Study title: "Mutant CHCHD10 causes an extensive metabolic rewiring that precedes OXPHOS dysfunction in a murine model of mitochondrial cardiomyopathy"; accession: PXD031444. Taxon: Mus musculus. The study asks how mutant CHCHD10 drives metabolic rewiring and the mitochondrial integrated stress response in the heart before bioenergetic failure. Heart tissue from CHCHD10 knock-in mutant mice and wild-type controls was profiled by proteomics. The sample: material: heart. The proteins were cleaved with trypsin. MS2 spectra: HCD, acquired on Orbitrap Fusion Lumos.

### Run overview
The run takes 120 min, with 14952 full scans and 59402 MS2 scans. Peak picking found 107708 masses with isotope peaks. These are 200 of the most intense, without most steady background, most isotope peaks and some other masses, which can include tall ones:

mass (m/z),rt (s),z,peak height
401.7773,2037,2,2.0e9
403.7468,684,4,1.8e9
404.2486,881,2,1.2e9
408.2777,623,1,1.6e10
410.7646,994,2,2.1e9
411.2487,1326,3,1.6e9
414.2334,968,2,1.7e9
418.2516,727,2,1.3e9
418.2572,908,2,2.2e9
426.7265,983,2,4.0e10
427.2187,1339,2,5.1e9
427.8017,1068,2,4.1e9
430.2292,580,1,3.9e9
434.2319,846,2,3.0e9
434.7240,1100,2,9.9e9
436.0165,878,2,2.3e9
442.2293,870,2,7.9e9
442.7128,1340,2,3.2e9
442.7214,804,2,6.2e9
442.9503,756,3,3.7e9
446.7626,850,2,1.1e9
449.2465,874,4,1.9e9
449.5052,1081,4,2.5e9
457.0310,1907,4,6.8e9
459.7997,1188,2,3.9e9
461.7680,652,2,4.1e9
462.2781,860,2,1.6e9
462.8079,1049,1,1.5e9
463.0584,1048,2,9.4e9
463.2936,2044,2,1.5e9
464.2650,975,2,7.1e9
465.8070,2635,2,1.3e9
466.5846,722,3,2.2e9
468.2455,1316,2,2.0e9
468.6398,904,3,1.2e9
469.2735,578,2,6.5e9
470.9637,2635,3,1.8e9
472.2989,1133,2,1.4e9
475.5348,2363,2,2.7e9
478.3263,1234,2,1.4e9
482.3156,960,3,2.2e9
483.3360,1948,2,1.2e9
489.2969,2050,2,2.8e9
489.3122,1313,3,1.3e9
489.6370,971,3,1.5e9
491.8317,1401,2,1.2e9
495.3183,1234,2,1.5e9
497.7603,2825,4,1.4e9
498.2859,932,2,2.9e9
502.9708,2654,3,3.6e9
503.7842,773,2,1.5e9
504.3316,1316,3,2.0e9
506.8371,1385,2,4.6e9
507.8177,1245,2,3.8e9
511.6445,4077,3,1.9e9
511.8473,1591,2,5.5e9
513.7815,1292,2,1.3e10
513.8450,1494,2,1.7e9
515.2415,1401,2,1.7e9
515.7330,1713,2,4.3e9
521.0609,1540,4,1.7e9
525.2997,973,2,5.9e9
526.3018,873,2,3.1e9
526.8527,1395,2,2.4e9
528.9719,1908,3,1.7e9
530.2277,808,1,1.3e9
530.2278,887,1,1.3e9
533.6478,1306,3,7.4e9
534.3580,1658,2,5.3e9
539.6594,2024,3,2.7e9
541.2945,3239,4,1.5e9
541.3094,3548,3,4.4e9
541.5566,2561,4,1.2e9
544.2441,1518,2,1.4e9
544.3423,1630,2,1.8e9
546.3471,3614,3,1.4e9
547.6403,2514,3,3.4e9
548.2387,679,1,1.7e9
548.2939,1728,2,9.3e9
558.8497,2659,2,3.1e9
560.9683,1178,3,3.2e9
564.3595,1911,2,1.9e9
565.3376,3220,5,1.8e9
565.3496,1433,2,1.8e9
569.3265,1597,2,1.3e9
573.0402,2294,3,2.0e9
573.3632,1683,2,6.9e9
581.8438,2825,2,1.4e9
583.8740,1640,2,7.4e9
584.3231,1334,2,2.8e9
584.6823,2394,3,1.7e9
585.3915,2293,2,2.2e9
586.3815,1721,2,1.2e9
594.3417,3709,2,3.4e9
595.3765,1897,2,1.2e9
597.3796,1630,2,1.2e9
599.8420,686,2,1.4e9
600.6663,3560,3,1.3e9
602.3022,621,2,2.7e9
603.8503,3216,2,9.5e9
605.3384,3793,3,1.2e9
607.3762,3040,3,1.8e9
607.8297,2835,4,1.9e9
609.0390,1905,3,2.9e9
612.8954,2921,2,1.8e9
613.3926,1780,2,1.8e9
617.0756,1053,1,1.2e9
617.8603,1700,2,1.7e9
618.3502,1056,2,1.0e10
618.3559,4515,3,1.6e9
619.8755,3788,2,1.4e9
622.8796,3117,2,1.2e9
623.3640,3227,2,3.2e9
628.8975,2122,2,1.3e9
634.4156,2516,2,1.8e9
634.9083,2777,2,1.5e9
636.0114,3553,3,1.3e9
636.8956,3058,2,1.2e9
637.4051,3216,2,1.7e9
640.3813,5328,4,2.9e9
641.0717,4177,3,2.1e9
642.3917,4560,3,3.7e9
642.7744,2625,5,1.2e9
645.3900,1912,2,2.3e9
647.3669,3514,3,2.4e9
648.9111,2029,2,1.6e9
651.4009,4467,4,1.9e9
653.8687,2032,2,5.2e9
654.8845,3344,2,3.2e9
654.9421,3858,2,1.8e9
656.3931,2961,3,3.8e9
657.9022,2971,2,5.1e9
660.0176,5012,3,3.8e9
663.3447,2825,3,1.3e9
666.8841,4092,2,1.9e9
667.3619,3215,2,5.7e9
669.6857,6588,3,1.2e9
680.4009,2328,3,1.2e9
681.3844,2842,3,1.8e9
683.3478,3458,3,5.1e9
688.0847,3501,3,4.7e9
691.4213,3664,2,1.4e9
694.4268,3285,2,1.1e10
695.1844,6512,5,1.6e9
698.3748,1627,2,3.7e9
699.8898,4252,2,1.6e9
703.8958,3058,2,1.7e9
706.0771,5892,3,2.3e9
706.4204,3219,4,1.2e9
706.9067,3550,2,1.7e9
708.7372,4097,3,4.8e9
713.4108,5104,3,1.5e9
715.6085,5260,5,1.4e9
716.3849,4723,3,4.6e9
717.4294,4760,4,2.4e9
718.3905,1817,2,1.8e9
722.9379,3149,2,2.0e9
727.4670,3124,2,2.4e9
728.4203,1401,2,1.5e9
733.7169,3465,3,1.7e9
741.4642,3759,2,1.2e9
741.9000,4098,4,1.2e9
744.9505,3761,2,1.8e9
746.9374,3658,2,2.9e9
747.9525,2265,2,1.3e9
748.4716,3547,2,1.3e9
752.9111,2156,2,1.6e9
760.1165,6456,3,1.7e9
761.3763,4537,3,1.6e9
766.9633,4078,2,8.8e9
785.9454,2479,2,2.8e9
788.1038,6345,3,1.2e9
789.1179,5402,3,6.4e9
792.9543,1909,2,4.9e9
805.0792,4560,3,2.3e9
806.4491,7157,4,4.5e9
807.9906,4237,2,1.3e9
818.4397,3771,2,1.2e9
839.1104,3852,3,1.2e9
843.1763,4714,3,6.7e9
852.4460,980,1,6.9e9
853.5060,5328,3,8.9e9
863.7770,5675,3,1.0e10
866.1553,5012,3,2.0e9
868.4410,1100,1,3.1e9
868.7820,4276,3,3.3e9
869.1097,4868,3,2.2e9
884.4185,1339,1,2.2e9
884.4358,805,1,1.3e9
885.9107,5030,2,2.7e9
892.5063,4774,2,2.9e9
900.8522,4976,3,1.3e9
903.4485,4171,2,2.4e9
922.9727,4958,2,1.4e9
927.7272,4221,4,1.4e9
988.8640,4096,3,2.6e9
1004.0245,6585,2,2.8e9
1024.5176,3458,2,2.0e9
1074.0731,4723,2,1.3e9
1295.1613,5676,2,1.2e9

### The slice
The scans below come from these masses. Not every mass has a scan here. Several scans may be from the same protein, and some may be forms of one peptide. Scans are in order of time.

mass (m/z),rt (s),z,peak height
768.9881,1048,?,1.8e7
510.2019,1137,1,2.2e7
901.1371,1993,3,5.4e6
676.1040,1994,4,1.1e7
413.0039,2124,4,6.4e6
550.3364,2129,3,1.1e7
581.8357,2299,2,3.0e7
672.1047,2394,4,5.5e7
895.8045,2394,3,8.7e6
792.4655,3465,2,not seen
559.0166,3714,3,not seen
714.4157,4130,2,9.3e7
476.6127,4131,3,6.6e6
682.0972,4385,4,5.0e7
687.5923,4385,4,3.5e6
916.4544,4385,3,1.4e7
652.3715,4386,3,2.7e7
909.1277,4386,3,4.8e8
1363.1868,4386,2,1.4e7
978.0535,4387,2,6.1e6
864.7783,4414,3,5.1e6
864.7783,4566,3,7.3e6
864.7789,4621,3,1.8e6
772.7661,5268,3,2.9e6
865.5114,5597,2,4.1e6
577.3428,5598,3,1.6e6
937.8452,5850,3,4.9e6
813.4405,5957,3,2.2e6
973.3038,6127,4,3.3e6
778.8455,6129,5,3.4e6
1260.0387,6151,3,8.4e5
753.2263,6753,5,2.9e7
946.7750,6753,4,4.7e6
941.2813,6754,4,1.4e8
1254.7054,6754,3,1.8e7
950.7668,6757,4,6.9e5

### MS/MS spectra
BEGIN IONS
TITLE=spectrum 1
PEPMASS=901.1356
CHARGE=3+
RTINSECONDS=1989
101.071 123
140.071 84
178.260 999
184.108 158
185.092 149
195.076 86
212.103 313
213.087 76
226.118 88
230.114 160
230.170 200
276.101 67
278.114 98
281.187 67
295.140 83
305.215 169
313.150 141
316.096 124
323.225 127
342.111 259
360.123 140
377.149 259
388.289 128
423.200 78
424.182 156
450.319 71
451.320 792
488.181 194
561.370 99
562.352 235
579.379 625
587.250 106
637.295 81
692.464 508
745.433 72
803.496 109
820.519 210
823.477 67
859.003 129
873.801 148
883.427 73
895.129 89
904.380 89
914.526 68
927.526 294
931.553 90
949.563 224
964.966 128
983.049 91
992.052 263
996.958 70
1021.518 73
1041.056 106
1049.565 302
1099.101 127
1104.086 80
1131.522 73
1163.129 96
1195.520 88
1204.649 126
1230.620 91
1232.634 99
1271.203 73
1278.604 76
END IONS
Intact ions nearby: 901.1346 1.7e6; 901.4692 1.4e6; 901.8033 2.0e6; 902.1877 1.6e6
Matches:
1. QTM(+15.99)QVDEHARPQTTLEQLQK(+304.21) (prob. 0.99)
Peak identities: 451.320 = y1, 579.379 = y2, 692.464 = y3, 820.519 = y4, 949.563 = y5, 745.433 = y10^2, 823.477 = y11^2, 859.003 = y12^2, 927.526 = y13^2, 992.052 = y14^2, 1049.565 = y15^2, 1099.101 = y16^2, 1163.129 = y17^2, 230.114 = b2, 377.149 = b3, 561.370 = y2-18, 562.352 = y2-17, 803.496 = y4-17, 931.553 = y5-18, 983.049 = y14-18^2, 1041.056 = y15-17^2, 212.103 = b2-18, 213.087 = b2-17, 313.150 = b3-64, 360.123 = b3-17, 488.181 = b4-17, 587.250 = b5-17, 1195.520 = b10-17, 996.958 = b17-17^2, 101.071 = a1, 895.129 = p-18^3, 226.118 = internal-PQ, 276.101 = internal-M(+15.99)Q, 305.215 = tag ion

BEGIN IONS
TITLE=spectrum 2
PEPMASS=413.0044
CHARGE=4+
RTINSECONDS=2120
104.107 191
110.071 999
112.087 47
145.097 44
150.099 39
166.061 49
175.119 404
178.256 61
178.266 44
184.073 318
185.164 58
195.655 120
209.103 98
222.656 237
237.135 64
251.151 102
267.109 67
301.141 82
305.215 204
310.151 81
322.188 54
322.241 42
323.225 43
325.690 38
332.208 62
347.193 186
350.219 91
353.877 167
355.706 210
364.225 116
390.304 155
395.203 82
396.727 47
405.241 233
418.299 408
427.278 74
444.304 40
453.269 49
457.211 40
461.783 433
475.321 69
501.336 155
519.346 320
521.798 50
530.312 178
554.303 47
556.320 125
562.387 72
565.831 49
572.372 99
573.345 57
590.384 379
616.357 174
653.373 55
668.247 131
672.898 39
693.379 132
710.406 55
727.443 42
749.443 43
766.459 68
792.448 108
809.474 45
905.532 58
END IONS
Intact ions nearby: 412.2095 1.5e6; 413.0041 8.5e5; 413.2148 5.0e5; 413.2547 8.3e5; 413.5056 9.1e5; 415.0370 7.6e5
Matches:
1. (+304.21)-ITAHLVHELRR (prob. 0.99)
Peak identities: 175.119 = y1, 444.304 = y3, 222.656 = y3^2, 573.345 = y4, 710.406 = y5, 355.706 = y5^2, 809.474 = y6, 405.241 = y6^2, 461.783 = y7^2, 530.312 = y8^2, 353.877 = y8^3, 565.831 = y9^2, 616.357 = y10^2, 418.299 = b1, 519.346 = b2, 590.384 = b3, 727.443 = b4, 364.225 = b4^2, 427.278 = y3-17, 556.320 = y4-17, 693.379 = y5-17, 347.193 = y5-17^2, 792.448 = y6-17, 396.727 = y6-17^2, 905.532 = y7-17, 453.269 = y7-17^2, 521.798 = y8-17^2, 501.336 = b2-18, 572.372 = b3-18, 390.304 = a1, 562.387 = a3, 209.103 = internal-AH, 237.135 = internal-VH, 251.151 = internal-HL, 267.109 = internal-HE, 310.151 = internal-TAH, 322.188 = internal-AHL, 350.219 = internal-HLV, 110.071 = Imm-H, 112.087 = Imm-R-17, 305.215 = tag ion

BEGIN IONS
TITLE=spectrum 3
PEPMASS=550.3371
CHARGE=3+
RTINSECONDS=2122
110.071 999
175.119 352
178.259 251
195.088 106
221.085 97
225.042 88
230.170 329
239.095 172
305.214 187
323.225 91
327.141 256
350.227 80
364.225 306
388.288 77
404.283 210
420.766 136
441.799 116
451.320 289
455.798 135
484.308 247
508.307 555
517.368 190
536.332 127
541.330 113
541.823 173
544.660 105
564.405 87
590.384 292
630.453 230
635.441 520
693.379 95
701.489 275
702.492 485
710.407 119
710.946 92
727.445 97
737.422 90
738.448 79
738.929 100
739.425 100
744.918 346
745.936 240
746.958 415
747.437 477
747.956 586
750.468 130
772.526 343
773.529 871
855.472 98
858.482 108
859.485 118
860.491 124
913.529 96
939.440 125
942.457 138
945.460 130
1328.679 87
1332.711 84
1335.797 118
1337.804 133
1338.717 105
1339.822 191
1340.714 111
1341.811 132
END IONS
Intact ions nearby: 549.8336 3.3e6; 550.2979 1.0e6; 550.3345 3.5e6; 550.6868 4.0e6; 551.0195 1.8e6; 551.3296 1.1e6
The same neutral mass as scan 2, in a different charge state and at about the same time. Recurring here: scan 2's b3, b4, b4^2, y1 and y5.
Matches:
1. (+304.21)-ITAHLVHELRR (prob. 0.99)
Peak identities: 175.119 = y1, 710.407 = y5, 590.384 = b3, 727.445 = b4, 364.225 = b4^2, 420.766 = b5^2, 693.379 = y5-17, 544.660 = p-17^3, 110.071 = Imm-H, 305.214 = tag ion

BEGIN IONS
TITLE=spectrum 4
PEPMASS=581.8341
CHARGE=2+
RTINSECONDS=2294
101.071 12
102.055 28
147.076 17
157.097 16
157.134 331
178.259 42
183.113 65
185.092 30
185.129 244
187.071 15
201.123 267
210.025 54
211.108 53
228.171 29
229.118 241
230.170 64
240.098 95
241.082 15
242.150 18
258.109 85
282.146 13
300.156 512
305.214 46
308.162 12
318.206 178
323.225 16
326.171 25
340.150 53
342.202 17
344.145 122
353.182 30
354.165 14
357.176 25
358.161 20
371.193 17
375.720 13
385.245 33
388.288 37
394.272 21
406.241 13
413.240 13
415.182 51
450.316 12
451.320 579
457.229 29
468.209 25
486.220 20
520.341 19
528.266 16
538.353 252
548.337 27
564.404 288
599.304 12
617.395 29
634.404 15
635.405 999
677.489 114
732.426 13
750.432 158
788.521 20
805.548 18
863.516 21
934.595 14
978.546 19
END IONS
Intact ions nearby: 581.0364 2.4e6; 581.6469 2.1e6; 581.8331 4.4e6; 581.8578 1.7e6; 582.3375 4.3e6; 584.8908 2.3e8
Matches:
1. ALDLDPSK(+304.21) (prob. 0.99)
Peak identities: 451.320 = y1, 538.353 = y2, 635.405 = y3, 750.432 = y4, 375.720 = y4^2, 863.516 = y5, 978.546 = y6, 185.129 = b2, 300.156 = b3, 413.240 = b4, 528.266 = b5, 520.341 = y2-18, 617.395 = y3-18, 732.426 = y4-18, 282.146 = b3-18, 157.134 = a2, 385.245 = a4, 157.097 = internal-PS-28, 185.092 = internal-PS, 201.123 = internal-LD-28, 229.118 = internal-LD, 326.171 = internal-LDP, 342.202 = internal-LDL, 344.145 = internal-DLD, 457.229 = internal-LDLD, 305.214 = tag ion

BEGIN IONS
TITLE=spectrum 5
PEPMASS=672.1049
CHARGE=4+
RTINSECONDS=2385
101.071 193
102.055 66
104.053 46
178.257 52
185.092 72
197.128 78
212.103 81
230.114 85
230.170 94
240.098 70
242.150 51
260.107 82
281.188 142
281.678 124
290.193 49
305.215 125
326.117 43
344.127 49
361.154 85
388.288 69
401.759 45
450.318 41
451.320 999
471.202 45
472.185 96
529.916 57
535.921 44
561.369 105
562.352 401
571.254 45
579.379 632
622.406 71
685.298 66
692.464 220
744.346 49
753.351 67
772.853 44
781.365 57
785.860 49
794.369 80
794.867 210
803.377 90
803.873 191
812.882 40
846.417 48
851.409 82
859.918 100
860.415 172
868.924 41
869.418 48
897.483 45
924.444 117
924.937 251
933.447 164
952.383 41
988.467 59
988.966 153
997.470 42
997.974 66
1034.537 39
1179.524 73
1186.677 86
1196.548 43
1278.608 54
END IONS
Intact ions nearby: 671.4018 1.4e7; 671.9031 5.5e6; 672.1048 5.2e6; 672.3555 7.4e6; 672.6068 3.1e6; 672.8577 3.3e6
Compared with scan 1, the neutral mass is about 15.99 Da lighter. Recurring here: that scan's b2, y1, y2 and y3. Shifted by that mass: scan 1's b3 to 361.154.
Matches:
1. QTMQVDEHARPQTTLEQLQK(+304.21) (prob. 0.90)
Peak identities: 451.320 = y1, 579.379 = y2, 290.193 = y2^2, 692.464 = y3, 230.114 = b2, 361.154 = b3, 1196.548 = b10, 868.924 = b15^2, 933.447 = b16^2, 997.470 = b17^2, 561.369 = y2-18, 562.352 = y2-17, 281.678 = y2-17^2, 212.103 = b2-18, 344.127 = b3-17, 471.202 = b4-18, 472.185 = b4-17, 571.254 = b5-17, 685.298 = b6-18, 952.383 = b8-17, 1179.524 = b10-17, 753.351 = b13-17^2, 803.377 = b14-18^2, 803.873 = b14-17^2, 859.918 = b15-18^2, 860.415 = b15-17^2, 924.444 = b16-18^2, 924.937 = b16-17^2, 988.467 = b17-18^2, 988.966 = b17-17^2, 101.071 = a1, 242.150 = internal-QL, 260.107 = internal-MQ, 102.055 = Imm-E, 104.053 = Imm-M, 305.215 = tag ion, 869.418 = b15^2 isotope, 997.974 = b17^2 isotope

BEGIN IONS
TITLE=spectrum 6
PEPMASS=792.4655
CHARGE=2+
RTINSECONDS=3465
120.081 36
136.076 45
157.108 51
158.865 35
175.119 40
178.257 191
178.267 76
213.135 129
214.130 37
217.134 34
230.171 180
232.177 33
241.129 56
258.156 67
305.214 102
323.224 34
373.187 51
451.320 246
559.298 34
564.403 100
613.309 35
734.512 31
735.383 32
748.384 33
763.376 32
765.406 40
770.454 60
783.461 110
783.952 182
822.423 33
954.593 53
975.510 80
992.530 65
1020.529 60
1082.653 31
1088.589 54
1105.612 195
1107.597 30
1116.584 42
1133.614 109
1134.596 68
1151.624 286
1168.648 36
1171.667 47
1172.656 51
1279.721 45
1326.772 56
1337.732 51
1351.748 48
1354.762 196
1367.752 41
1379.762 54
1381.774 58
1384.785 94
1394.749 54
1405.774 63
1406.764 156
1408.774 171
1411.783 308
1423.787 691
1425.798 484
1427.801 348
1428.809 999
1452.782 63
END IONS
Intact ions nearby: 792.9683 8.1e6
Matches:
1. RTPFGAYGGLLK(+304.21) (prob. 0.99)
Peak identities: 451.320 = y1, 564.403 = y2, 734.512 = y4, 954.593 = y6, 1082.653 = y8, 1326.772 = y10, 258.156 = b2, 559.298 = b5, 1020.529 = b10, 1133.614 = b11, 241.129 = b2-17, 613.309 = b6-17, 1116.584 = b11-17, 992.530 = a10, 1105.612 = a11, 783.461 = p-18^2, 783.952 = p-17^2, 373.187 = internal-PFGA, 120.081 = Imm-F, 136.076 = Imm-Y, 305.214 = tag ion

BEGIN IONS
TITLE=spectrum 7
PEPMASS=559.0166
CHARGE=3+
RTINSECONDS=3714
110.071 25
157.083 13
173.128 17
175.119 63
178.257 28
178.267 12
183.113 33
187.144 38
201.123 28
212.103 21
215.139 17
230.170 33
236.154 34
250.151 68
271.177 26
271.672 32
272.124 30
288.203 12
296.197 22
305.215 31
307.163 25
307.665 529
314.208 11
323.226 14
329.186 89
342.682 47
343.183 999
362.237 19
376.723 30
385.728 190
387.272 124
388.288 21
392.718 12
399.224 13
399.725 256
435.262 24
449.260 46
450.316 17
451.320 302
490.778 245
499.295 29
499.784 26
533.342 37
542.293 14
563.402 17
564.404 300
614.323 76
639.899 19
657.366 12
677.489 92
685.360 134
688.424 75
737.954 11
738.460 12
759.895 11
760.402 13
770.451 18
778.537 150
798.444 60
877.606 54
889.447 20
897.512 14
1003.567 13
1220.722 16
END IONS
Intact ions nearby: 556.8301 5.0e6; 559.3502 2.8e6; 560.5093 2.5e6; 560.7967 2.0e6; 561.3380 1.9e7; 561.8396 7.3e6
Matches:
1. (+304.21)-GHDAIVTLLK(+304.21) (prob. 0.99)
Peak identities: 451.320 = y1, 564.404 = y2, 677.489 = y3, 778.537 = y4, 877.606 = y5, 362.237 = b1, 499.295 = b2, 250.151 = b2^2, 614.323 = b3, 307.665 = b3^2, 685.360 = b4, 343.183 = b4^2, 798.444 = b5, 399.725 = b5^2, 897.512 = b6, 449.260 = b6^2, 499.784 = b7^2, 490.778 = b7-18^2, 657.366 = a4, 770.451 = a5, 173.128 = internal-VT-28, 183.113 = internal-VT-18, 187.144 = internal-TL-28, 201.123 = internal-VT, 215.139 = internal-TL, 296.197 = internal-IVT-18, 314.208 = internal-IVT, 399.224 = internal-DAIV, 110.071 = Imm-H, 305.215 = tag ion

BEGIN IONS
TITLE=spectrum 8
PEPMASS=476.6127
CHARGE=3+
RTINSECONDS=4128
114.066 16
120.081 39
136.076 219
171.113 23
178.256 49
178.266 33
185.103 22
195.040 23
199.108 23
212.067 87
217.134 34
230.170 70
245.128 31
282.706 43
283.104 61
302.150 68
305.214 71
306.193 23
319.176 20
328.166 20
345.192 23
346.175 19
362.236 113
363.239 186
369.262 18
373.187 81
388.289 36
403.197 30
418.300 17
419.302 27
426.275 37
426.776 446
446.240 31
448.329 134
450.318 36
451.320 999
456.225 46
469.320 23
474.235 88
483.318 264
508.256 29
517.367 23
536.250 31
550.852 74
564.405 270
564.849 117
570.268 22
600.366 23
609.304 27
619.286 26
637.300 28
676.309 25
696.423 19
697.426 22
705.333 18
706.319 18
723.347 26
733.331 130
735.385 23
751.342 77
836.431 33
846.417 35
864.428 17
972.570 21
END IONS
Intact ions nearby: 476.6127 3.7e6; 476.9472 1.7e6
Against scan 6, the neutral mass is about 156.10 Da lighter. The peaks in common include that scan's y1 and y2. Moved by the same mass: that scan's b5 to 403.197 (b4 here), b10 to 864.428 (b9 here).
Matches:
1. TPFGAYGGLLK(+304.21) (prob. 0.99)
Peak identities: 451.320 = y1, 564.405 = y2, 282.706 = y2^2, 199.108 = b2, 346.175 = b3, 403.197 = b4, 474.235 = b5, 637.300 = b6, 751.342 = b8, 864.428 = b9, 328.166 = b3-18, 456.225 = b5-18, 619.286 = b6-18, 676.309 = b7-18, 733.331 = b8-18, 846.417 = b9-18, 171.113 = a2, 446.240 = a5, 609.304 = a6, 723.347 = a8, 836.431 = a9, 217.134 = internal-PF-28, 245.128 = internal-PF, 302.150 = internal-PFG, 373.187 = internal-PFGA, 536.250 = internal-PFGAY, 120.081 = Imm-F, 136.076 = Imm-Y, 305.214 = tag ion

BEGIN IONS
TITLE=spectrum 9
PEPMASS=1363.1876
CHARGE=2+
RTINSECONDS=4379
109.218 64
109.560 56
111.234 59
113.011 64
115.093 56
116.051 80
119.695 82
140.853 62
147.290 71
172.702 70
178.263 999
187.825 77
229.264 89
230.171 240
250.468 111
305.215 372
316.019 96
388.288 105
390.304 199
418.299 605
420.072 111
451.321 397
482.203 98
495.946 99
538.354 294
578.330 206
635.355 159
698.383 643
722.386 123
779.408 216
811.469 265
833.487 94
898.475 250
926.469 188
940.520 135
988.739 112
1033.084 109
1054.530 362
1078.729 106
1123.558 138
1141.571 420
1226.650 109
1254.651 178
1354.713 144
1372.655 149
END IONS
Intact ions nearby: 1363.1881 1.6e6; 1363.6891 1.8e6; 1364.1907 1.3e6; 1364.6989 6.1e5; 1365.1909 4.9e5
Matches:
1. (+304.21)-LC(+57.02)GSGFQSIVSGC(+57.02)QEIC(+57.02)SK(+304.21) (prob. 0.99)
Peak identities: 451.321 = y1, 538.354 = y2, 698.383 = y3, 811.469 = y4, 940.520 = y5, 1372.655 = y9, 418.299 = b1, 578.330 = b2, 635.355 = b3, 722.386 = b4, 779.408 = b5, 926.469 = b6, 1054.530 = b7, 1141.571 = b8, 1254.651 = b9, 1123.558 = b8-18, 390.304 = a1, 898.475 = a6, 1226.650 = a9, 305.215 = tag ion

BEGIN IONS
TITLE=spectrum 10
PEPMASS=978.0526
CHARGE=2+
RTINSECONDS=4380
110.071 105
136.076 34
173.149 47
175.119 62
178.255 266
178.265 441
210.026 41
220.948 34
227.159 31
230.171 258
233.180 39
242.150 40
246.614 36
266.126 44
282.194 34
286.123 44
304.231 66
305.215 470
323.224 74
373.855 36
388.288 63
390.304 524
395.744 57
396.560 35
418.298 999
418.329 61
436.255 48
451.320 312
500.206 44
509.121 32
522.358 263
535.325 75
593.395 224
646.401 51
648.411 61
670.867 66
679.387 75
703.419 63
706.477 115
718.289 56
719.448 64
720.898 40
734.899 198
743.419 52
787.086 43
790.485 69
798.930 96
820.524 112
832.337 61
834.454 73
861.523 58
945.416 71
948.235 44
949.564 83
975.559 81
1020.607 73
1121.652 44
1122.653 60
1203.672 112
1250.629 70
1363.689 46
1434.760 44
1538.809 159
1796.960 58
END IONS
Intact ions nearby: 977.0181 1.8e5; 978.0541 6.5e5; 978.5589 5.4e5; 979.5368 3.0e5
Matches:
1. (+304.21)-LPMGMTAENLAAK(+304.21) (prob. 0.99)
Peak identities: 451.320 = y1, 522.358 = y2, 593.395 = y3, 706.477 = y4, 820.524 = y5, 949.564 = y6, 1020.607 = y7, 1121.652 = y8, 418.298 = b1, 703.419 = b4, 834.454 = b5, 390.304 = a1, 286.123 = internal-PMG, 305.215 = tag ion, 1122.653 = y8 isotope

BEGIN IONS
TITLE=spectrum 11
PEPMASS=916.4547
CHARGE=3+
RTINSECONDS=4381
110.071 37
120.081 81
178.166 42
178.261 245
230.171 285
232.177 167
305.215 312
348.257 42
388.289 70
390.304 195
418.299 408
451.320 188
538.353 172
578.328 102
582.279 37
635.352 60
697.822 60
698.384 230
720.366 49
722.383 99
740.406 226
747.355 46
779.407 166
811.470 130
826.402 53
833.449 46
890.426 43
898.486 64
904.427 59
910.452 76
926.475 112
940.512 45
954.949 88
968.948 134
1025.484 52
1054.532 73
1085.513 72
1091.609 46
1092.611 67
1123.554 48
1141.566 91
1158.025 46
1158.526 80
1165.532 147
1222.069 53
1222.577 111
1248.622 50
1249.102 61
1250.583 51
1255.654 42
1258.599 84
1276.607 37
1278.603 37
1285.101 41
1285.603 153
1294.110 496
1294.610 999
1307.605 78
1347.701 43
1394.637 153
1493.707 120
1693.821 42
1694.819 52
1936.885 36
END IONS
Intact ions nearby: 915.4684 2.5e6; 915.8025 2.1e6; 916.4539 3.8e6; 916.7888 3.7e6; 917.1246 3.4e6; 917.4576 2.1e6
Compared with scan 9, this peptide measures about 21.98 Da heavier. Shared peaks include scan 9's b5, b6, b7, b8, y1, y2, y3 and y4. Shifted by that mass: that scan's y9 to 1394.637.
Matches:
1. (+304.21)-LC(+57.02)GSGFQSIVSGC(+57.02)QEIC(+57.02)SK(+304.21) with a sodium ion in place of a proton (+21.982 Da); the site is not settled (prob. 0.90)
Peak identities: 451.320 = y1, 538.353 = y2, 698.384 = y3, 811.470 = y4, 1250.583 = y7, 1307.605 = y8, 1394.637 = y9, 697.822 = y9^2, 1493.707 = y10, 747.355 = y10^2, 1693.821 = y12, 1085.513 = y17^2, 1165.532 = y18^2, 418.299 = b1, 578.328 = b2, 635.352 = b3, 722.383 = b4, 779.407 = b5, 926.475 = b6, 1054.532 = b7, 1141.566 = b8, 1936.885 = b15, 1123.554 = b8-18, 390.304 = a1, 910.452 = p-18^3, 120.081 = Imm-F, 305.215 = tag ion, 1694.819 = y12 isotope

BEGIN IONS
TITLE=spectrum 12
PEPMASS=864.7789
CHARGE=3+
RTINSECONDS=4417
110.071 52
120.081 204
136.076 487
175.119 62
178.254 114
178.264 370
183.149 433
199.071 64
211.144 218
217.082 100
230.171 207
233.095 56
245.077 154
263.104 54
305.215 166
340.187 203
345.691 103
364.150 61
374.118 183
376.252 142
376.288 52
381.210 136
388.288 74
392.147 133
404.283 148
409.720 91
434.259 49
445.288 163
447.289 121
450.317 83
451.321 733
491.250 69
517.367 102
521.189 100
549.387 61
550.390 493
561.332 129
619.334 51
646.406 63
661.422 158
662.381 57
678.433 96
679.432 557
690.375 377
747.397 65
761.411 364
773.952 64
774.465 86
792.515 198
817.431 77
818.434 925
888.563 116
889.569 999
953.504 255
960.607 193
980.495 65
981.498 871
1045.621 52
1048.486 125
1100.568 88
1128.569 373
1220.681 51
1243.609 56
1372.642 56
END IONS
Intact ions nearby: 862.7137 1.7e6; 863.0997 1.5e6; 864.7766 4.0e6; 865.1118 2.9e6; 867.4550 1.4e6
Matches:
1. (+304.21)-AANEAGYFN(+0.98)EEMAPIEVK(+304.21) (prob. 0.95)
Peak identities: 451.321 = y1, 550.390 = y2, 679.432 = y3, 792.515 = y4, 889.569 = y5, 445.288 = y5^2, 960.607 = y6, 1220.681 = y8, 376.252 = b1, 447.289 = b2, 561.332 = b3, 690.375 = b4, 761.411 = b5, 818.434 = b6, 981.498 = b7, 1128.569 = b8, 1372.642 = b10, 661.422 = y3-18, 662.381 = a4, 953.504 = a7, 1100.568 = a8, 183.149 = internal-PI-28, 211.144 = internal-PI, 217.082 = internal-N(+0.98)E-28, 245.077 = internal-N(+0.98)E, 263.104 = internal-FN(+0.98), 340.187 = internal-PIE, 374.118 = internal-N(+0.98)EE, 392.147 = internal-FN(+0.98)E, 521.189 = internal-FN(+0.98)EE, 120.081 = Imm-F, 136.076 = Imm-Y, 305.215 = tag ion

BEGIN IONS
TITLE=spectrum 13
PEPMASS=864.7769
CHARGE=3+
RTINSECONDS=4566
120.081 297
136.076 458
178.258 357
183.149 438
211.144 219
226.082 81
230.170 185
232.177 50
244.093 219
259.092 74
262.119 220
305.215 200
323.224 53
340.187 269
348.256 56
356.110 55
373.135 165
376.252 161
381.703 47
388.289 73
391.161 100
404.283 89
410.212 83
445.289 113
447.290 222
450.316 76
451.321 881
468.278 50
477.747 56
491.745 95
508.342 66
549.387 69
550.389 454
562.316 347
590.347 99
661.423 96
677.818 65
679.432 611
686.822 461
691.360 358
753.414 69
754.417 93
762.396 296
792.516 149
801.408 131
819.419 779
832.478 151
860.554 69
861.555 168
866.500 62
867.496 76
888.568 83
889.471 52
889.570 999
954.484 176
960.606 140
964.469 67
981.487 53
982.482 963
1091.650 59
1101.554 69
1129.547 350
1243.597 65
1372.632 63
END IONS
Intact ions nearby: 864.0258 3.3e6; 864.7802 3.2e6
Same precursor as scan 12, but 2 min later. A modification may sit on another residue here, which would move the fragments between the two sites. Recurring here: that scan's b10, y1, y2, y3, y4, y5, y5^2 and y6.
Matches:
1. (+304.21)-AAN(+0.98)EAGYFNEEMAPIEVK(+304.21) (prob. 0.99)
Peak identities: 451.321 = y1, 550.389 = y2, 679.432 = y3, 792.516 = y4, 889.570 = y5, 445.289 = y5^2, 960.606 = y6, 1091.650 = y7, 376.252 = b1, 447.290 = b2, 562.316 = b3, 691.360 = b4, 762.396 = b5, 819.419 = b6, 982.482 = b7, 1129.547 = b8, 1243.597 = b9, 1372.632 = b10, 661.423 = y3-18, 801.408 = b6-18, 964.469 = b7-18, 348.256 = a1, 954.484 = a7, 1101.554 = a8, 183.149 = internal-PI-28, 211.144 = internal-PI, 226.082 = internal-NE-18, 244.093 = internal-NE, 259.092 = internal-EE, 262.119 = internal-FN, 340.187 = internal-PIE, 373.135 = internal-NEE, 391.161 = internal-FNE, 120.081 = Imm-F, 136.076 = Imm-Y, 305.215 = tag ion

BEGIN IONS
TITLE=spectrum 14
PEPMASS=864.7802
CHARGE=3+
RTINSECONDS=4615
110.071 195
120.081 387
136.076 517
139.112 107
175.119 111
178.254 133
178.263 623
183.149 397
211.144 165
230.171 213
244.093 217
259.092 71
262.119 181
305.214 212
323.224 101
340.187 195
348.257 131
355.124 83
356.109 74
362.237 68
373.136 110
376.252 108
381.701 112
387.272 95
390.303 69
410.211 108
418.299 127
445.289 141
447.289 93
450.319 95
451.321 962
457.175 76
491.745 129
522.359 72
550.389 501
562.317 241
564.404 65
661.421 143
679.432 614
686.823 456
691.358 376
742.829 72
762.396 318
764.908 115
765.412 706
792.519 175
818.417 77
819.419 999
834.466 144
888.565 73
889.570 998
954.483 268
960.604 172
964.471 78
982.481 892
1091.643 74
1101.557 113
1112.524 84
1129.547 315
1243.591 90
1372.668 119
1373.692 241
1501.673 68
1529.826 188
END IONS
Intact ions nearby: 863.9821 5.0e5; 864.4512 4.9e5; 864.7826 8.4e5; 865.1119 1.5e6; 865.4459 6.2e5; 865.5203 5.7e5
The same precursor as scan 12, but 3 min later. A modification may sit on another residue here, which would move the fragments between the two sites. Recurring here: scan 12's b2, y1, y2, y3, y4, y5, y5^2 and y6.
Matches:
1. (+304.21)-AAN(+0.98)EAGYFNEEMAPIEVK(+304.21) (prob. 0.99)
Peak identities: 451.321 = y1, 550.389 = y2, 679.432 = y3, 792.519 = y4, 889.570 = y5, 445.289 = y5^2, 960.604 = y6, 1091.643 = y7, 376.252 = b1, 447.289 = b2, 562.317 = b3, 691.358 = b4, 762.396 = b5, 819.419 = b6, 982.481 = b7, 1129.547 = b8, 1243.591 = b9, 1501.673 = b11, 661.421 = y3-18, 964.471 = b7-18, 1112.524 = b8-17, 348.257 = a1, 954.483 = a7, 1101.557 = a8, 183.149 = internal-PI-28, 211.144 = internal-PI, 244.093 = internal-NE, 259.092 = internal-EE, 262.119 = internal-FN, 340.187 = internal-PIE, 355.124 = internal-NEE-18, 373.136 = internal-NEE, 120.081 = Imm-F, 136.076 = Imm-Y, 305.214 = tag ion

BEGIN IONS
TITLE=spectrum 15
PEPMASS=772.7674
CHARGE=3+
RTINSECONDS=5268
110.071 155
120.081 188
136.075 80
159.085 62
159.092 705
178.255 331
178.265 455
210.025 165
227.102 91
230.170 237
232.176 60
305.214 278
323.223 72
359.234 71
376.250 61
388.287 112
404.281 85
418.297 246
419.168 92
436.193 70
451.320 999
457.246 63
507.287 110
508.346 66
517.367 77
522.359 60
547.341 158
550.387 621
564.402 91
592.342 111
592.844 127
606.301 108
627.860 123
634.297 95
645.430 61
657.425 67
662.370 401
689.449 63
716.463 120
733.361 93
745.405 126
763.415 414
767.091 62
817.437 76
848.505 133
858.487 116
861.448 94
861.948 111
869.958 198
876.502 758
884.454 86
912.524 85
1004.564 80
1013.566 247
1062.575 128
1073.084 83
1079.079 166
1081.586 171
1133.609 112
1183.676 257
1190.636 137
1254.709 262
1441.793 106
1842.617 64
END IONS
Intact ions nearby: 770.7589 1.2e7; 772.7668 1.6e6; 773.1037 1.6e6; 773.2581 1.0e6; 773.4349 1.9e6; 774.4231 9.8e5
Matches:
1. (+304.21)-LEDTLWAGLTD(-18.01)QHVK(+304.21) (prob. 0.80)
2. (+304.21)-LEDTLWAGLT(-18.01)DQHVK(+304.21) (prob. 0.05)
Localization is not certain.
Peak identities for the leading candidate: 451.320 = y1, 550.387 = y2, 912.524 = y5, 1013.566 = y6, 507.287 = y6^2, 1183.676 = y8, 592.342 = y8^2, 1254.709 = y9, 627.860 = y9^2, 418.297 = b1, 547.341 = b2, 662.370 = b3, 763.415 = b4, 876.502 = b5, 1062.575 = b6, 1133.609 = b7, 1190.636 = b8, 745.405 = b4-18, 858.487 = b5-18, 848.505 = a5, 767.091 = p-17^3, 110.071 = Imm-H, 159.092 = Imm-W, 305.214 = tag ion, 592.844 = y8^2 isotope

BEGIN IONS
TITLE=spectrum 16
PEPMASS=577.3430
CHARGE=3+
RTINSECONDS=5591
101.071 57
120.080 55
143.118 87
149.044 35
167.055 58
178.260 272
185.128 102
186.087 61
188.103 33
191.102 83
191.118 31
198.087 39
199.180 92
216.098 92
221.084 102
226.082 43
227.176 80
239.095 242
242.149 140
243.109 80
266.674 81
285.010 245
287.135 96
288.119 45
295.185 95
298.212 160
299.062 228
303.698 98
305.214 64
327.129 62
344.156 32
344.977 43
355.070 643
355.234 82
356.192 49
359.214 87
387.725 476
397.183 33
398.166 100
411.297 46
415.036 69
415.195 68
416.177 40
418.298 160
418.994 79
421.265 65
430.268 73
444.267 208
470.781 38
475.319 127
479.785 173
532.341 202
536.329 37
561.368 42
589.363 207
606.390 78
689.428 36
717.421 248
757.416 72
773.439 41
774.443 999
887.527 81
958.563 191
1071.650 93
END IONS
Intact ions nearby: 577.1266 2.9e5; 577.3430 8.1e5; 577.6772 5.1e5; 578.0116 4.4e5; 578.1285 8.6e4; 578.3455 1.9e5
Matches:
1. (+304.21)-IGGGQGIALIIQNTA (prob. 0.99)
Peak identities: 191.102 = y2, 418.298 = b1, 475.319 = b2, 532.341 = b3, 589.363 = b4, 717.421 = b5, 774.443 = b6, 887.527 = b7, 958.563 = b8, 1071.650 = b9, 287.135 = y3-18, 288.119 = y3-17, 415.195 = y4-18, 416.177 = y4-17, 757.416 = b6-17, 561.368 = a4, 689.428 = a5, 242.149 = internal-GIA, 243.109 = internal-GGQ, 298.212 = internal-IAL, 344.156 = internal-QNT, 355.234 = internal-IIQ, 356.192 = internal-IQN, 411.297 = internal-IALI, 101.071 = Imm-Q, 305.214 = tag ion

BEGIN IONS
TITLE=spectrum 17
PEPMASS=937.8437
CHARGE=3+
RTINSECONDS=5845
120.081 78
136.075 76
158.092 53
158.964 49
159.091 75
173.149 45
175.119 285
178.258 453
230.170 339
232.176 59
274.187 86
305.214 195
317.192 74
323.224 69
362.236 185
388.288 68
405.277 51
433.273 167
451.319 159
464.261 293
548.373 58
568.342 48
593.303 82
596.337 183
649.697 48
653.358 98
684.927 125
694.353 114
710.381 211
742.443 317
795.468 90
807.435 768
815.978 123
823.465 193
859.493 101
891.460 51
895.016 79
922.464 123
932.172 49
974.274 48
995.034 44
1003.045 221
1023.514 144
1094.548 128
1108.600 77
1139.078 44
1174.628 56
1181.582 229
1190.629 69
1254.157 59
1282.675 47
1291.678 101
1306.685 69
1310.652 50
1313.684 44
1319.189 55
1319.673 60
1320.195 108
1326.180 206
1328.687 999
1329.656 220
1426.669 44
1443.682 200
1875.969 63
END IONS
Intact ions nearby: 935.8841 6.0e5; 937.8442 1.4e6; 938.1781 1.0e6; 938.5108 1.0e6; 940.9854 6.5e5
Matches:
1. (+304.21)-GAYGGLLK(+304.21)DFSATDLTEFAAR (prob. 0.99)
Peak identities: 175.119 = y1, 317.192 = y3, 464.261 = y4, 593.303 = y5, 694.353 = y6, 807.435 = y7, 922.464 = y8, 1023.514 = y9, 1094.548 = y10, 1181.582 = y11, 1443.682 = y13, 1875.969 = y14, 995.034 = y15^2, 1108.600 = y18^2, 362.236 = b1, 433.273 = b2, 596.337 = b3, 653.358 = b4, 710.381 = b5, 823.465 = b6, 684.927 = b8^2, 742.443 = b9^2, 815.978 = b10^2, 859.493 = b11^2, 895.016 = b12^2, 1003.045 = b14^2, 1174.628 = b17^2, 158.092 = y1-17, 1310.652 = y12-18, 405.277 = a2, 568.342 = a3, 795.468 = a6, 932.172 = p-17^3, 120.081 = Imm-F, 136.075 = Imm-Y, 305.214 = tag ion

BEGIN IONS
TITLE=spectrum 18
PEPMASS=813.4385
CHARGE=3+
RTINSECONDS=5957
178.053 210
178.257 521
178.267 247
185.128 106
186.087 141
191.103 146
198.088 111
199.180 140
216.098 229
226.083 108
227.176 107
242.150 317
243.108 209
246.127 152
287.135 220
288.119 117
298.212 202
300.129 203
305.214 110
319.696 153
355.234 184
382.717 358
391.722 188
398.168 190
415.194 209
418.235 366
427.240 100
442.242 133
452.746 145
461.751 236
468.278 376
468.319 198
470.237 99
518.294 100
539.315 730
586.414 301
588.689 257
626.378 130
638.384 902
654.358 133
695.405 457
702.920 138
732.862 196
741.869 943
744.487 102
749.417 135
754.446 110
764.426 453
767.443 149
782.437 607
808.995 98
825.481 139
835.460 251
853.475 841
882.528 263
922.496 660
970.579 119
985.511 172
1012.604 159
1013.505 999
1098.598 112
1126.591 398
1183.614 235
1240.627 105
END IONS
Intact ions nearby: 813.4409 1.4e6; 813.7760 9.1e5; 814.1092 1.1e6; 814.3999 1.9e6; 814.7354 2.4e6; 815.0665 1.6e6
Relative to scan 16, the neutral mass is about 708.29 Da heavier. The peaks in common include that scan's y2. Shifted by that mass: that scan's b1 to 1126.591 (b8 here), b2 to 1183.614 (b9 here), b3 to 1240.627 (b10 here).
Matches:
1. (+304.21)-YAVGSAC(+57.02)IGGGQGIALIIQNTA (prob. 0.99)
Peak identities: 191.103 = y2, 468.278 = b1, 539.315 = b2, 638.384 = b3, 695.405 = b4, 782.437 = b5, 853.475 = b6, 1013.505 = b7, 1126.591 = b8, 1183.614 = b9, 1240.627 = b10, 287.135 = y3-18, 288.119 = y3-17, 415.194 = y4-18, 754.446 = y7-18, 825.481 = y8-18, 764.426 = b5-18, 835.460 = b6-18, 985.511 = a7, 1098.598 = a8, 185.128 = internal-IA, 186.087 = internal-GQ, 198.088 = internal-NT-18, 199.180 = internal-LI-28, 216.098 = internal-NT, 227.176 = internal-LI, 242.150 = internal-IQ, 243.108 = internal-QN, 298.212 = internal-IAL, 300.129 = internal-GGGQ, 355.234 = internal-IIQ, 468.319 = internal-LIIQ, 305.214 = tag ion

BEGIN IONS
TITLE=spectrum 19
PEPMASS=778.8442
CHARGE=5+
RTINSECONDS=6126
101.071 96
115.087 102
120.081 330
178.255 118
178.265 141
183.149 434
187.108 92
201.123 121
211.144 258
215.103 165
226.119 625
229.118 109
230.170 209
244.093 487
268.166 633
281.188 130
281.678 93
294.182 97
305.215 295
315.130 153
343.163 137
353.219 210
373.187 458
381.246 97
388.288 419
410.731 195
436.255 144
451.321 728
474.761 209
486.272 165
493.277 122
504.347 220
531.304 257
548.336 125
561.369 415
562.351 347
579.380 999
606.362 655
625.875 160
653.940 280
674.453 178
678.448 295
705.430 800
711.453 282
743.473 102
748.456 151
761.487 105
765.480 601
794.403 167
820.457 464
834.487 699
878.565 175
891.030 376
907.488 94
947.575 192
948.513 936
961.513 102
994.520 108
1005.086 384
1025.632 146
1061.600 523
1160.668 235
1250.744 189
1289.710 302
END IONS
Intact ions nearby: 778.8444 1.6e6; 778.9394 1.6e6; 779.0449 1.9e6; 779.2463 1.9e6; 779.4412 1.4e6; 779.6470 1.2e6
Matches:
1. (+304.21)-KAGLSLK(+304.21)DMDLIDVNEAFAPQFLSVQK(+304.21) (prob. 0.70)
2. K(+304.21)AGLSLK(+304.21)DMDLIDVNEAFAPQFLSVQK(+304.21) (prob. 0.30)
Localization is not certain.
Peak identities for the leading candidate: 451.321 = y1, 579.380 = y2, 678.448 = y3, 765.480 = y4, 878.565 = y5, 1025.632 = y6, 1250.744 = y8, 625.875 = y8^2, 504.347 = b2, 561.369 = b3, 281.188 = b3^2, 674.453 = b4, 761.487 = b5, 381.246 = b5^2, 653.940 = b7^2, 711.453 = b8^2, 834.487 = b10^2, 891.030 = b11^2, 947.575 = b12^2, 1005.086 = b13^2, 562.351 = y2-17, 281.678 = y2-17^2, 748.456 = y4-17, 743.473 = b5-18, 187.108 = internal-SV, 201.123 = internal-LS, 215.103 = internal-DV, 226.119 = internal-PQ, 229.118 = internal-DL, 244.093 = internal-NE, 315.130 = internal-NEA, 343.163 = internal-VNE, 373.187 = internal-PQF, 486.272 = internal-PQFL, 548.336 = internal-K(+304.21)D, 794.403 = internal-K(+304.21)DMD, 101.071 = Imm-Q, 120.081 = Imm-F, 305.215 = tag ion

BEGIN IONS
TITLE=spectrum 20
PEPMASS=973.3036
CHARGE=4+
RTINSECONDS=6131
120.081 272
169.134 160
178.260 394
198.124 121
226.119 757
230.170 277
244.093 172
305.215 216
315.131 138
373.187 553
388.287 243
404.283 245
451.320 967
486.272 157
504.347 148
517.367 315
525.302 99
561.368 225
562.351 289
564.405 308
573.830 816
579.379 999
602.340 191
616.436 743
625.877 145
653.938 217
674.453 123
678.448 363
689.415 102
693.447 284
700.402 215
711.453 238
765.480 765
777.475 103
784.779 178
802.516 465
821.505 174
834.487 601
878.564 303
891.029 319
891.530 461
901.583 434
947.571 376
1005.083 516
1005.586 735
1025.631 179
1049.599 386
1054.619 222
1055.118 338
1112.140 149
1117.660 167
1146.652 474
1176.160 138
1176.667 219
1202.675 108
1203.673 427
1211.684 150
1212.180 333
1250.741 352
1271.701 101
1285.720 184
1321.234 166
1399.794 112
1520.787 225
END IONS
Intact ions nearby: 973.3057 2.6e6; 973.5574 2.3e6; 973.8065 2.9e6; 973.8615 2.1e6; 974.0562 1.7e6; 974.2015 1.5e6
Matches:
1. K(+304.21)AGLSLK(+304.21)DMDLIDVNEAFAPQFLSVQK(+304.21) (prob. 0.55)
2. (+304.21)-KAGLSLK(+304.21)DMDLIDVNEAFAPQFLSVQK(+304.21) (prob. 0.40)
Localization is not certain.
Peak identities for the leading candidate: 451.320 = y1, 579.379 = y2, 678.448 = y3, 765.480 = y4, 878.564 = y5, 1025.631 = y6, 1250.741 = y8, 625.877 = y8^2, 504.347 = b2, 561.368 = b3, 674.453 = b4, 653.938 = b7^2, 711.453 = b8^2, 834.487 = b10^2, 891.029 = b11^2, 947.571 = b12^2, 1005.083 = b13^2, 1054.619 = b14^2, 1176.160 = b16^2, 1211.684 = b17^2, 562.351 = y2-17, 1202.675 = b17-18^2, 198.124 = internal-PQ-28, 226.119 = internal-PQ, 244.093 = internal-NE, 315.131 = internal-NEA, 373.187 = internal-PQF, 486.272 = internal-PQFL, 120.081 = Imm-F, 305.215 = tag ion, 891.530 = b11^2 isotope, 1005.586 = b13^2 isotope, 1055.118 = b14^2 isotope, 1176.667 = b16^2 isotope, 1212.180 = b17^2 isotope

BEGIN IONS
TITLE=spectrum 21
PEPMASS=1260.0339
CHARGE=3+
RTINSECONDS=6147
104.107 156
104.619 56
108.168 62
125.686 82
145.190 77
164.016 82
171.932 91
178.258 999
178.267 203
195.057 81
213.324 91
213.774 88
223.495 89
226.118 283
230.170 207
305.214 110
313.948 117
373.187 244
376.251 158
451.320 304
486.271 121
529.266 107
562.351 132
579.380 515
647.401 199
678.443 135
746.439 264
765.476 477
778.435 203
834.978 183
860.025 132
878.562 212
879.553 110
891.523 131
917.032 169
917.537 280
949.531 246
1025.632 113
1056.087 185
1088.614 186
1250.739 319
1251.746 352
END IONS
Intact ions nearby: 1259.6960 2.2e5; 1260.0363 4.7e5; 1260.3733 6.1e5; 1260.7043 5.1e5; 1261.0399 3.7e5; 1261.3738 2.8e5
Matches:
1. (+304.21)-AGLSLK(+304.21)DM(+15.99)DLIDVNEAFAPQFLSVQK(+304.21) (prob. 0.90)
Peak identities: 451.320 = y1, 579.380 = y2, 678.443 = y3, 765.476 = y4, 878.562 = y5, 1025.632 = y6, 1250.739 = y8, 376.251 = b1, 647.401 = b7^2, 778.435 = b9^2, 834.978 = b10^2, 891.523 = b11^2, 562.351 = y2-17, 373.187 = internal-PQF, 486.271 = internal-PQFL, 305.214 = tag ion, 1251.746 = y8 isotope

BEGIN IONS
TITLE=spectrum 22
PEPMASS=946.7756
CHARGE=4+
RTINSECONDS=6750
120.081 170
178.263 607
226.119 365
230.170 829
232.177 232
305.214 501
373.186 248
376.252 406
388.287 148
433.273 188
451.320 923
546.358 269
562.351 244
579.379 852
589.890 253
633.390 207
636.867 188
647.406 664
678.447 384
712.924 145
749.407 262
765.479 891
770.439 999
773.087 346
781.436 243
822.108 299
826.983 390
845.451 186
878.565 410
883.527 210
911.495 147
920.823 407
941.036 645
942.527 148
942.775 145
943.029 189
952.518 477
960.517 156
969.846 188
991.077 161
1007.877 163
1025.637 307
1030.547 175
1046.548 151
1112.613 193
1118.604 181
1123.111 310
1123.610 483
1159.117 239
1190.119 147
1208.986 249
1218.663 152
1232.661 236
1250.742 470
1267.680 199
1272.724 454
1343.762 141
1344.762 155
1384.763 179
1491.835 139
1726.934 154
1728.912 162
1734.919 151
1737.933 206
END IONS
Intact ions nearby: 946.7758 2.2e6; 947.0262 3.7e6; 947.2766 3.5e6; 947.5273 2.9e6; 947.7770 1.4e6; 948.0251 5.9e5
Matches: unidentified

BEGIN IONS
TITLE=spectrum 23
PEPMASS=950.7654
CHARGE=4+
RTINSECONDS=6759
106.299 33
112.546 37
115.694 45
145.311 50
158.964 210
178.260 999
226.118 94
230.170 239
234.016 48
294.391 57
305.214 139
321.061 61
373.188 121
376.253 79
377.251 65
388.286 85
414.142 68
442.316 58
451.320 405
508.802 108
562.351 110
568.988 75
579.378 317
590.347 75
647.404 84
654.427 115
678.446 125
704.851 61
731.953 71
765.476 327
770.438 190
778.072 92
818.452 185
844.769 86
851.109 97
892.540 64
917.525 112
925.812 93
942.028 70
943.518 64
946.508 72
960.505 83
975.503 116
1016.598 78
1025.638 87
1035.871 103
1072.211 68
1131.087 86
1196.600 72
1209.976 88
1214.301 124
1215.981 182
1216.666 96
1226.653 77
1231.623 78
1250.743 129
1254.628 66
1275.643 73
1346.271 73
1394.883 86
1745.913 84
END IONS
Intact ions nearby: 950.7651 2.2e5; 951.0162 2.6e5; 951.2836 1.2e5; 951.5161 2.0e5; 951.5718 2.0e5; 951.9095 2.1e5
Matches:
1. (+304.21)-AGLSLK(+304.21)DMDLIDVNEAFAPQFLSVQK(+304.21) + a calcium ion in place of two protons (+37.947 Da) (site open) (prob. 0.40)
Peak identities: 451.320 = y1, 579.378 = y2, 678.446 = y3, 765.476 = y4, 1025.638 = y6, 1250.743 = y8, 960.505 = y14^2, 376.253 = b1, 647.404 = b7^2, 770.438 = b9^2, 1131.087 = b15^2, 562.351 = y2-17, 1231.623 = b17-17^2, 946.508 = p-17^4, 373.188 = internal-PQF, 305.214 = tag ion

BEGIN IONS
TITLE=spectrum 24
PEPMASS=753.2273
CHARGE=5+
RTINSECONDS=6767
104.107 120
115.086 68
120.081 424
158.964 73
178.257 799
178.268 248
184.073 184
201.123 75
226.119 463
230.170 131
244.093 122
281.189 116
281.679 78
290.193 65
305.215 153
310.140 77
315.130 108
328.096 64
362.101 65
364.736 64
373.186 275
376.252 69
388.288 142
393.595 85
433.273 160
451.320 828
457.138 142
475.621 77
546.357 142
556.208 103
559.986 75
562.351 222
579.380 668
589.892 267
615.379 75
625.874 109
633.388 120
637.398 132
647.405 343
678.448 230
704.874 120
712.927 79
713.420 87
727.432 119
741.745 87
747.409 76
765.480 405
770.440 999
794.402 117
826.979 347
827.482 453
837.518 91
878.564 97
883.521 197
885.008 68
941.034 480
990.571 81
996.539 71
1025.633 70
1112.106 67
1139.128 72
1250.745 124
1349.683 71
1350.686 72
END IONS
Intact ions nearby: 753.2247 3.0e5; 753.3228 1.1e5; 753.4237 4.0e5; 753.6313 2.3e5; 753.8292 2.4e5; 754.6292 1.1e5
Against scan 21, the neutral mass is about 15.98 Da lighter. Shared peaks include that scan's b7^2, y1, y2, y3, y4, y5, y6 and y8. Shifted by that mass, divided by the ion's charge: scan 21's b9^2 to 770.440, b10^2 to 826.979, b11^2 to 883.521.
Matches:
1. (+304.21)-AGLSLK(+304.21)DMDLIDVNEAFAPQFLSVQK(+304.21) (prob. 0.99)
Peak identities: 451.320 = y1, 579.380 = y2, 290.193 = y2^2, 678.448 = y3, 765.480 = y4, 878.564 = y5, 1025.633 = y6, 1250.745 = y8, 625.874 = y8^2, 376.252 = b1, 433.273 = b2, 546.357 = b3, 633.388 = b4, 589.892 = b6^2, 647.405 = b7^2, 712.927 = b8^2, 770.440 = b9^2, 826.979 = b10^2, 883.521 = b11^2, 941.034 = b12^2, 990.571 = b13^2, 1112.106 = b15^2, 562.351 = y2-17, 281.679 = y2-17^2, 615.379 = b4-18, 1139.128 = b16-17^2, 201.123 = internal-LS, 226.119 = internal-PQ, 244.093 = internal-NE, 315.130 = internal-NEA, 362.101 = internal-DMD, 373.186 = internal-PQF, 794.402 = internal-K(+304.21)DMD, 120.081 = Imm-F, 305.215 = tag ion, 827.482 = b10^2 isotope

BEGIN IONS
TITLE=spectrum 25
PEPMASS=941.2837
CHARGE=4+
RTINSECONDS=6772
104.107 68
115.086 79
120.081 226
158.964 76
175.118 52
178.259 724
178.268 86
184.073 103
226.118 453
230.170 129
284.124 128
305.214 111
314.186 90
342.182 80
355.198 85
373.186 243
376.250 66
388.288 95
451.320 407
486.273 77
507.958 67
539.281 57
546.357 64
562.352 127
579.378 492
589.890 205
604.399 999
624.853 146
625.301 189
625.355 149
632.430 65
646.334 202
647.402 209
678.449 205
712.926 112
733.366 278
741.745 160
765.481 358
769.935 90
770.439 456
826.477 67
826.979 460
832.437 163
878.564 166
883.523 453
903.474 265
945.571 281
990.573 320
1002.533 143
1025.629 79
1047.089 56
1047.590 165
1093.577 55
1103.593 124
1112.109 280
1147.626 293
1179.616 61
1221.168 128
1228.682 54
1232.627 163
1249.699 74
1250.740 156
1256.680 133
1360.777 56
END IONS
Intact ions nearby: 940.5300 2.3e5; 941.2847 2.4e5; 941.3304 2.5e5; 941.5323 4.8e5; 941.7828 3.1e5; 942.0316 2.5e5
The same neutral mass as scan 24, at another charge and at about the same time. Shared peaks include that scan's b15^2, y1, y2, y3, y4, y5, y6 and y8.
Matches:
1. (+304.21)-AGLSLK(+304.21)DMDLIDVNEAFAPQFLSVQK(+304.21) (prob. 0.99)
Peak identities: 451.320 = y1, 579.378 = y2, 678.449 = y3, 765.481 = y4, 878.564 = y5, 1025.629 = y6, 1250.740 = y8, 376.250 = b1, 546.357 = b3, 589.890 = b6^2, 647.402 = b7^2, 712.926 = b8^2, 770.439 = b9^2, 826.979 = b10^2, 883.523 = b11^2, 990.573 = b13^2, 1047.590 = b14^2, 1112.109 = b15^2, 1147.626 = b16^2, 1221.168 = b17^2, 1256.680 = b18^2, 562.352 = y2-17, 1103.593 = b15-17^2, 226.118 = internal-PQ, 373.186 = internal-PQF, 486.273 = internal-PQFL, 120.081 = Imm-F, 305.214 = tag ion

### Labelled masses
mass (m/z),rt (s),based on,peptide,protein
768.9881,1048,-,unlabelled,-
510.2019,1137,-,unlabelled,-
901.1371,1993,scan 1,QTM(+15.99)QVDEHARPQTTLEQLQK(+304.21),Acaa2
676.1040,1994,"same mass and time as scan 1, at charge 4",QTM(+15.99)QVDEHARPQTTLEQLQK(+304.21),Acaa2
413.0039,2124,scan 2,(+304.21)-ITAHLVHELRR,Acaa2
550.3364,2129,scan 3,(+304.21)-ITAHLVHELRR,Acaa2
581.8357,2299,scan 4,ALDLDPSK(+304.21),Acaa2
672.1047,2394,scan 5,QTMQVDEHARPQTTLEQLQK(+304.21),Acaa2
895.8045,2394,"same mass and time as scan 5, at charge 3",QTMQVDEHARPQTTLEQLQK(+304.21),Acaa2
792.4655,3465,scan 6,RTPFGAYGGLLK(+304.21),Acaa2
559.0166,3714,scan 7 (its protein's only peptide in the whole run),(+304.21)-GHDAIVTLLK(+304.21),Tnni3k (rests on one peptide)
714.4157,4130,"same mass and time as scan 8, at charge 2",TPFGAYGGLLK(+304.21),Acaa2
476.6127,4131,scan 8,TPFGAYGGLLK(+304.21),Acaa2
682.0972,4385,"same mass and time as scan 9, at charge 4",(+304.21)-LC(+57.02)GSGFQSIVSGC(+57.02)QEIC(+57.02)SK(+304.21),Acaa2
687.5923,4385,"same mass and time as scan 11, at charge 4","(+304.21)-LC(+57.02)GSGFQSIVSGC(+57.02)QEIC(+57.02)SK(+304.21) plus a sodium ion in place of a proton (+21.982 Da), site not determined",Acaa2
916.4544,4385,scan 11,"(+304.21)-LC(+57.02)GSGFQSIVSGC(+57.02)QEIC(+57.02)SK(+304.21), carrying a sodium ion in place of a proton (+21.982 Da) at an undetermined site",Acaa2
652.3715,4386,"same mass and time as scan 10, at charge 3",(+304.21)-LPMGMTAENLAAK(+304.21),Acaa2
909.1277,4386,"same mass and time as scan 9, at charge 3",(+304.21)-LC(+57.02)GSGFQSIVSGC(+57.02)QEIC(+57.02)SK(+304.21),Acaa2
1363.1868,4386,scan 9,(+304.21)-LC(+57.02)GSGFQSIVSGC(+57.02)QEIC(+57.02)SK(+304.21),Acaa2
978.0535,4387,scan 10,(+304.21)-LPMGMTAENLAAK(+304.21),Acaa2
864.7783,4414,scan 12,(+304.21)-AANEAGYFN(+0.98)EEMAPIEVK(+304.21),Acaa2
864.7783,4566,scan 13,(+304.21)-AAN(+0.98)EAGYFNEEMAPIEVK(+304.21),Acaa2
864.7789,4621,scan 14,(+304.21)-AAN(+0.98)EAGYFNEEMAPIEVK(+304.21),Acaa2
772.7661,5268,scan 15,(+304.21)-LEDTLWAGLTD(-18.01)QHVK(+304.21) (site uncertain),Acaa2
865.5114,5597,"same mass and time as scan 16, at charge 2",(+304.21)-IGGGQGIALIIQNTA,Acaa2
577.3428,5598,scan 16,(+304.21)-IGGGQGIALIIQNTA,Acaa2
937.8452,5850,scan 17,(+304.21)-GAYGGLLK(+304.21)DFSATDLTEFAAR,Acaa2
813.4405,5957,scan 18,(+304.21)-YAVGSAC(+57.02)IGGGQGIALIIQNTA,Acaa2
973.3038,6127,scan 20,K(+304.21)AGLSLK(+304.21)DMDLIDVNEAFAPQFLSVQK(+304.21) (site uncertain),Acaa2
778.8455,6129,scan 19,(+304.21)-KAGLSLK(+304.21)DMDLIDVNEAFAPQFLSVQK(+304.21) (site uncertain),Acaa2
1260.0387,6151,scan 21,(+304.21)-AGLSLK(+304.21)DM(+15.99)DLIDVNEAFAPQFLSVQK(+304.21),Acaa2
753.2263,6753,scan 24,(+304.21)-AGLSLK(+304.21)DMDLIDVNEAFAPQFLSVQK(+304.21),Acaa2
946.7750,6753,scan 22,unlabelled,-
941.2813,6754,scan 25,(+304.21)-AGLSLK(+304.21)DMDLIDVNEAFAPQFLSVQK(+304.21),Acaa2
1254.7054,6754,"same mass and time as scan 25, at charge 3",(+304.21)-AGLSLK(+304.21)DMDLIDVNEAFAPQFLSVQK(+304.21),Acaa2
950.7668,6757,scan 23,(+304.21)-AGLSLK(+304.21)DMDLIDVNEAFAPQFLSVQK(+304.21) with a calcium ion in place of two protons (+37.947 Da); the site is not settled (only a guess),"Acaa2, if the peptide is right"

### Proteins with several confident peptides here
- Scans 1, 2, 3, 4, 5, 6, 8, 9, 10, 11, 12, 13, 14, 15, 16, 17, 18, 19, 20, 21, 24 and 25: 14 peptides of 3-ketoacyl-CoA thiolase, mitochondrial (Acaa2, Q8BWT1). These scans cover residues 14-38, 91-109, 144-171, 192-209, 215-234, 306-340, 361-371 and 376-397 of its 397 residues. Scan 23 may belong here too.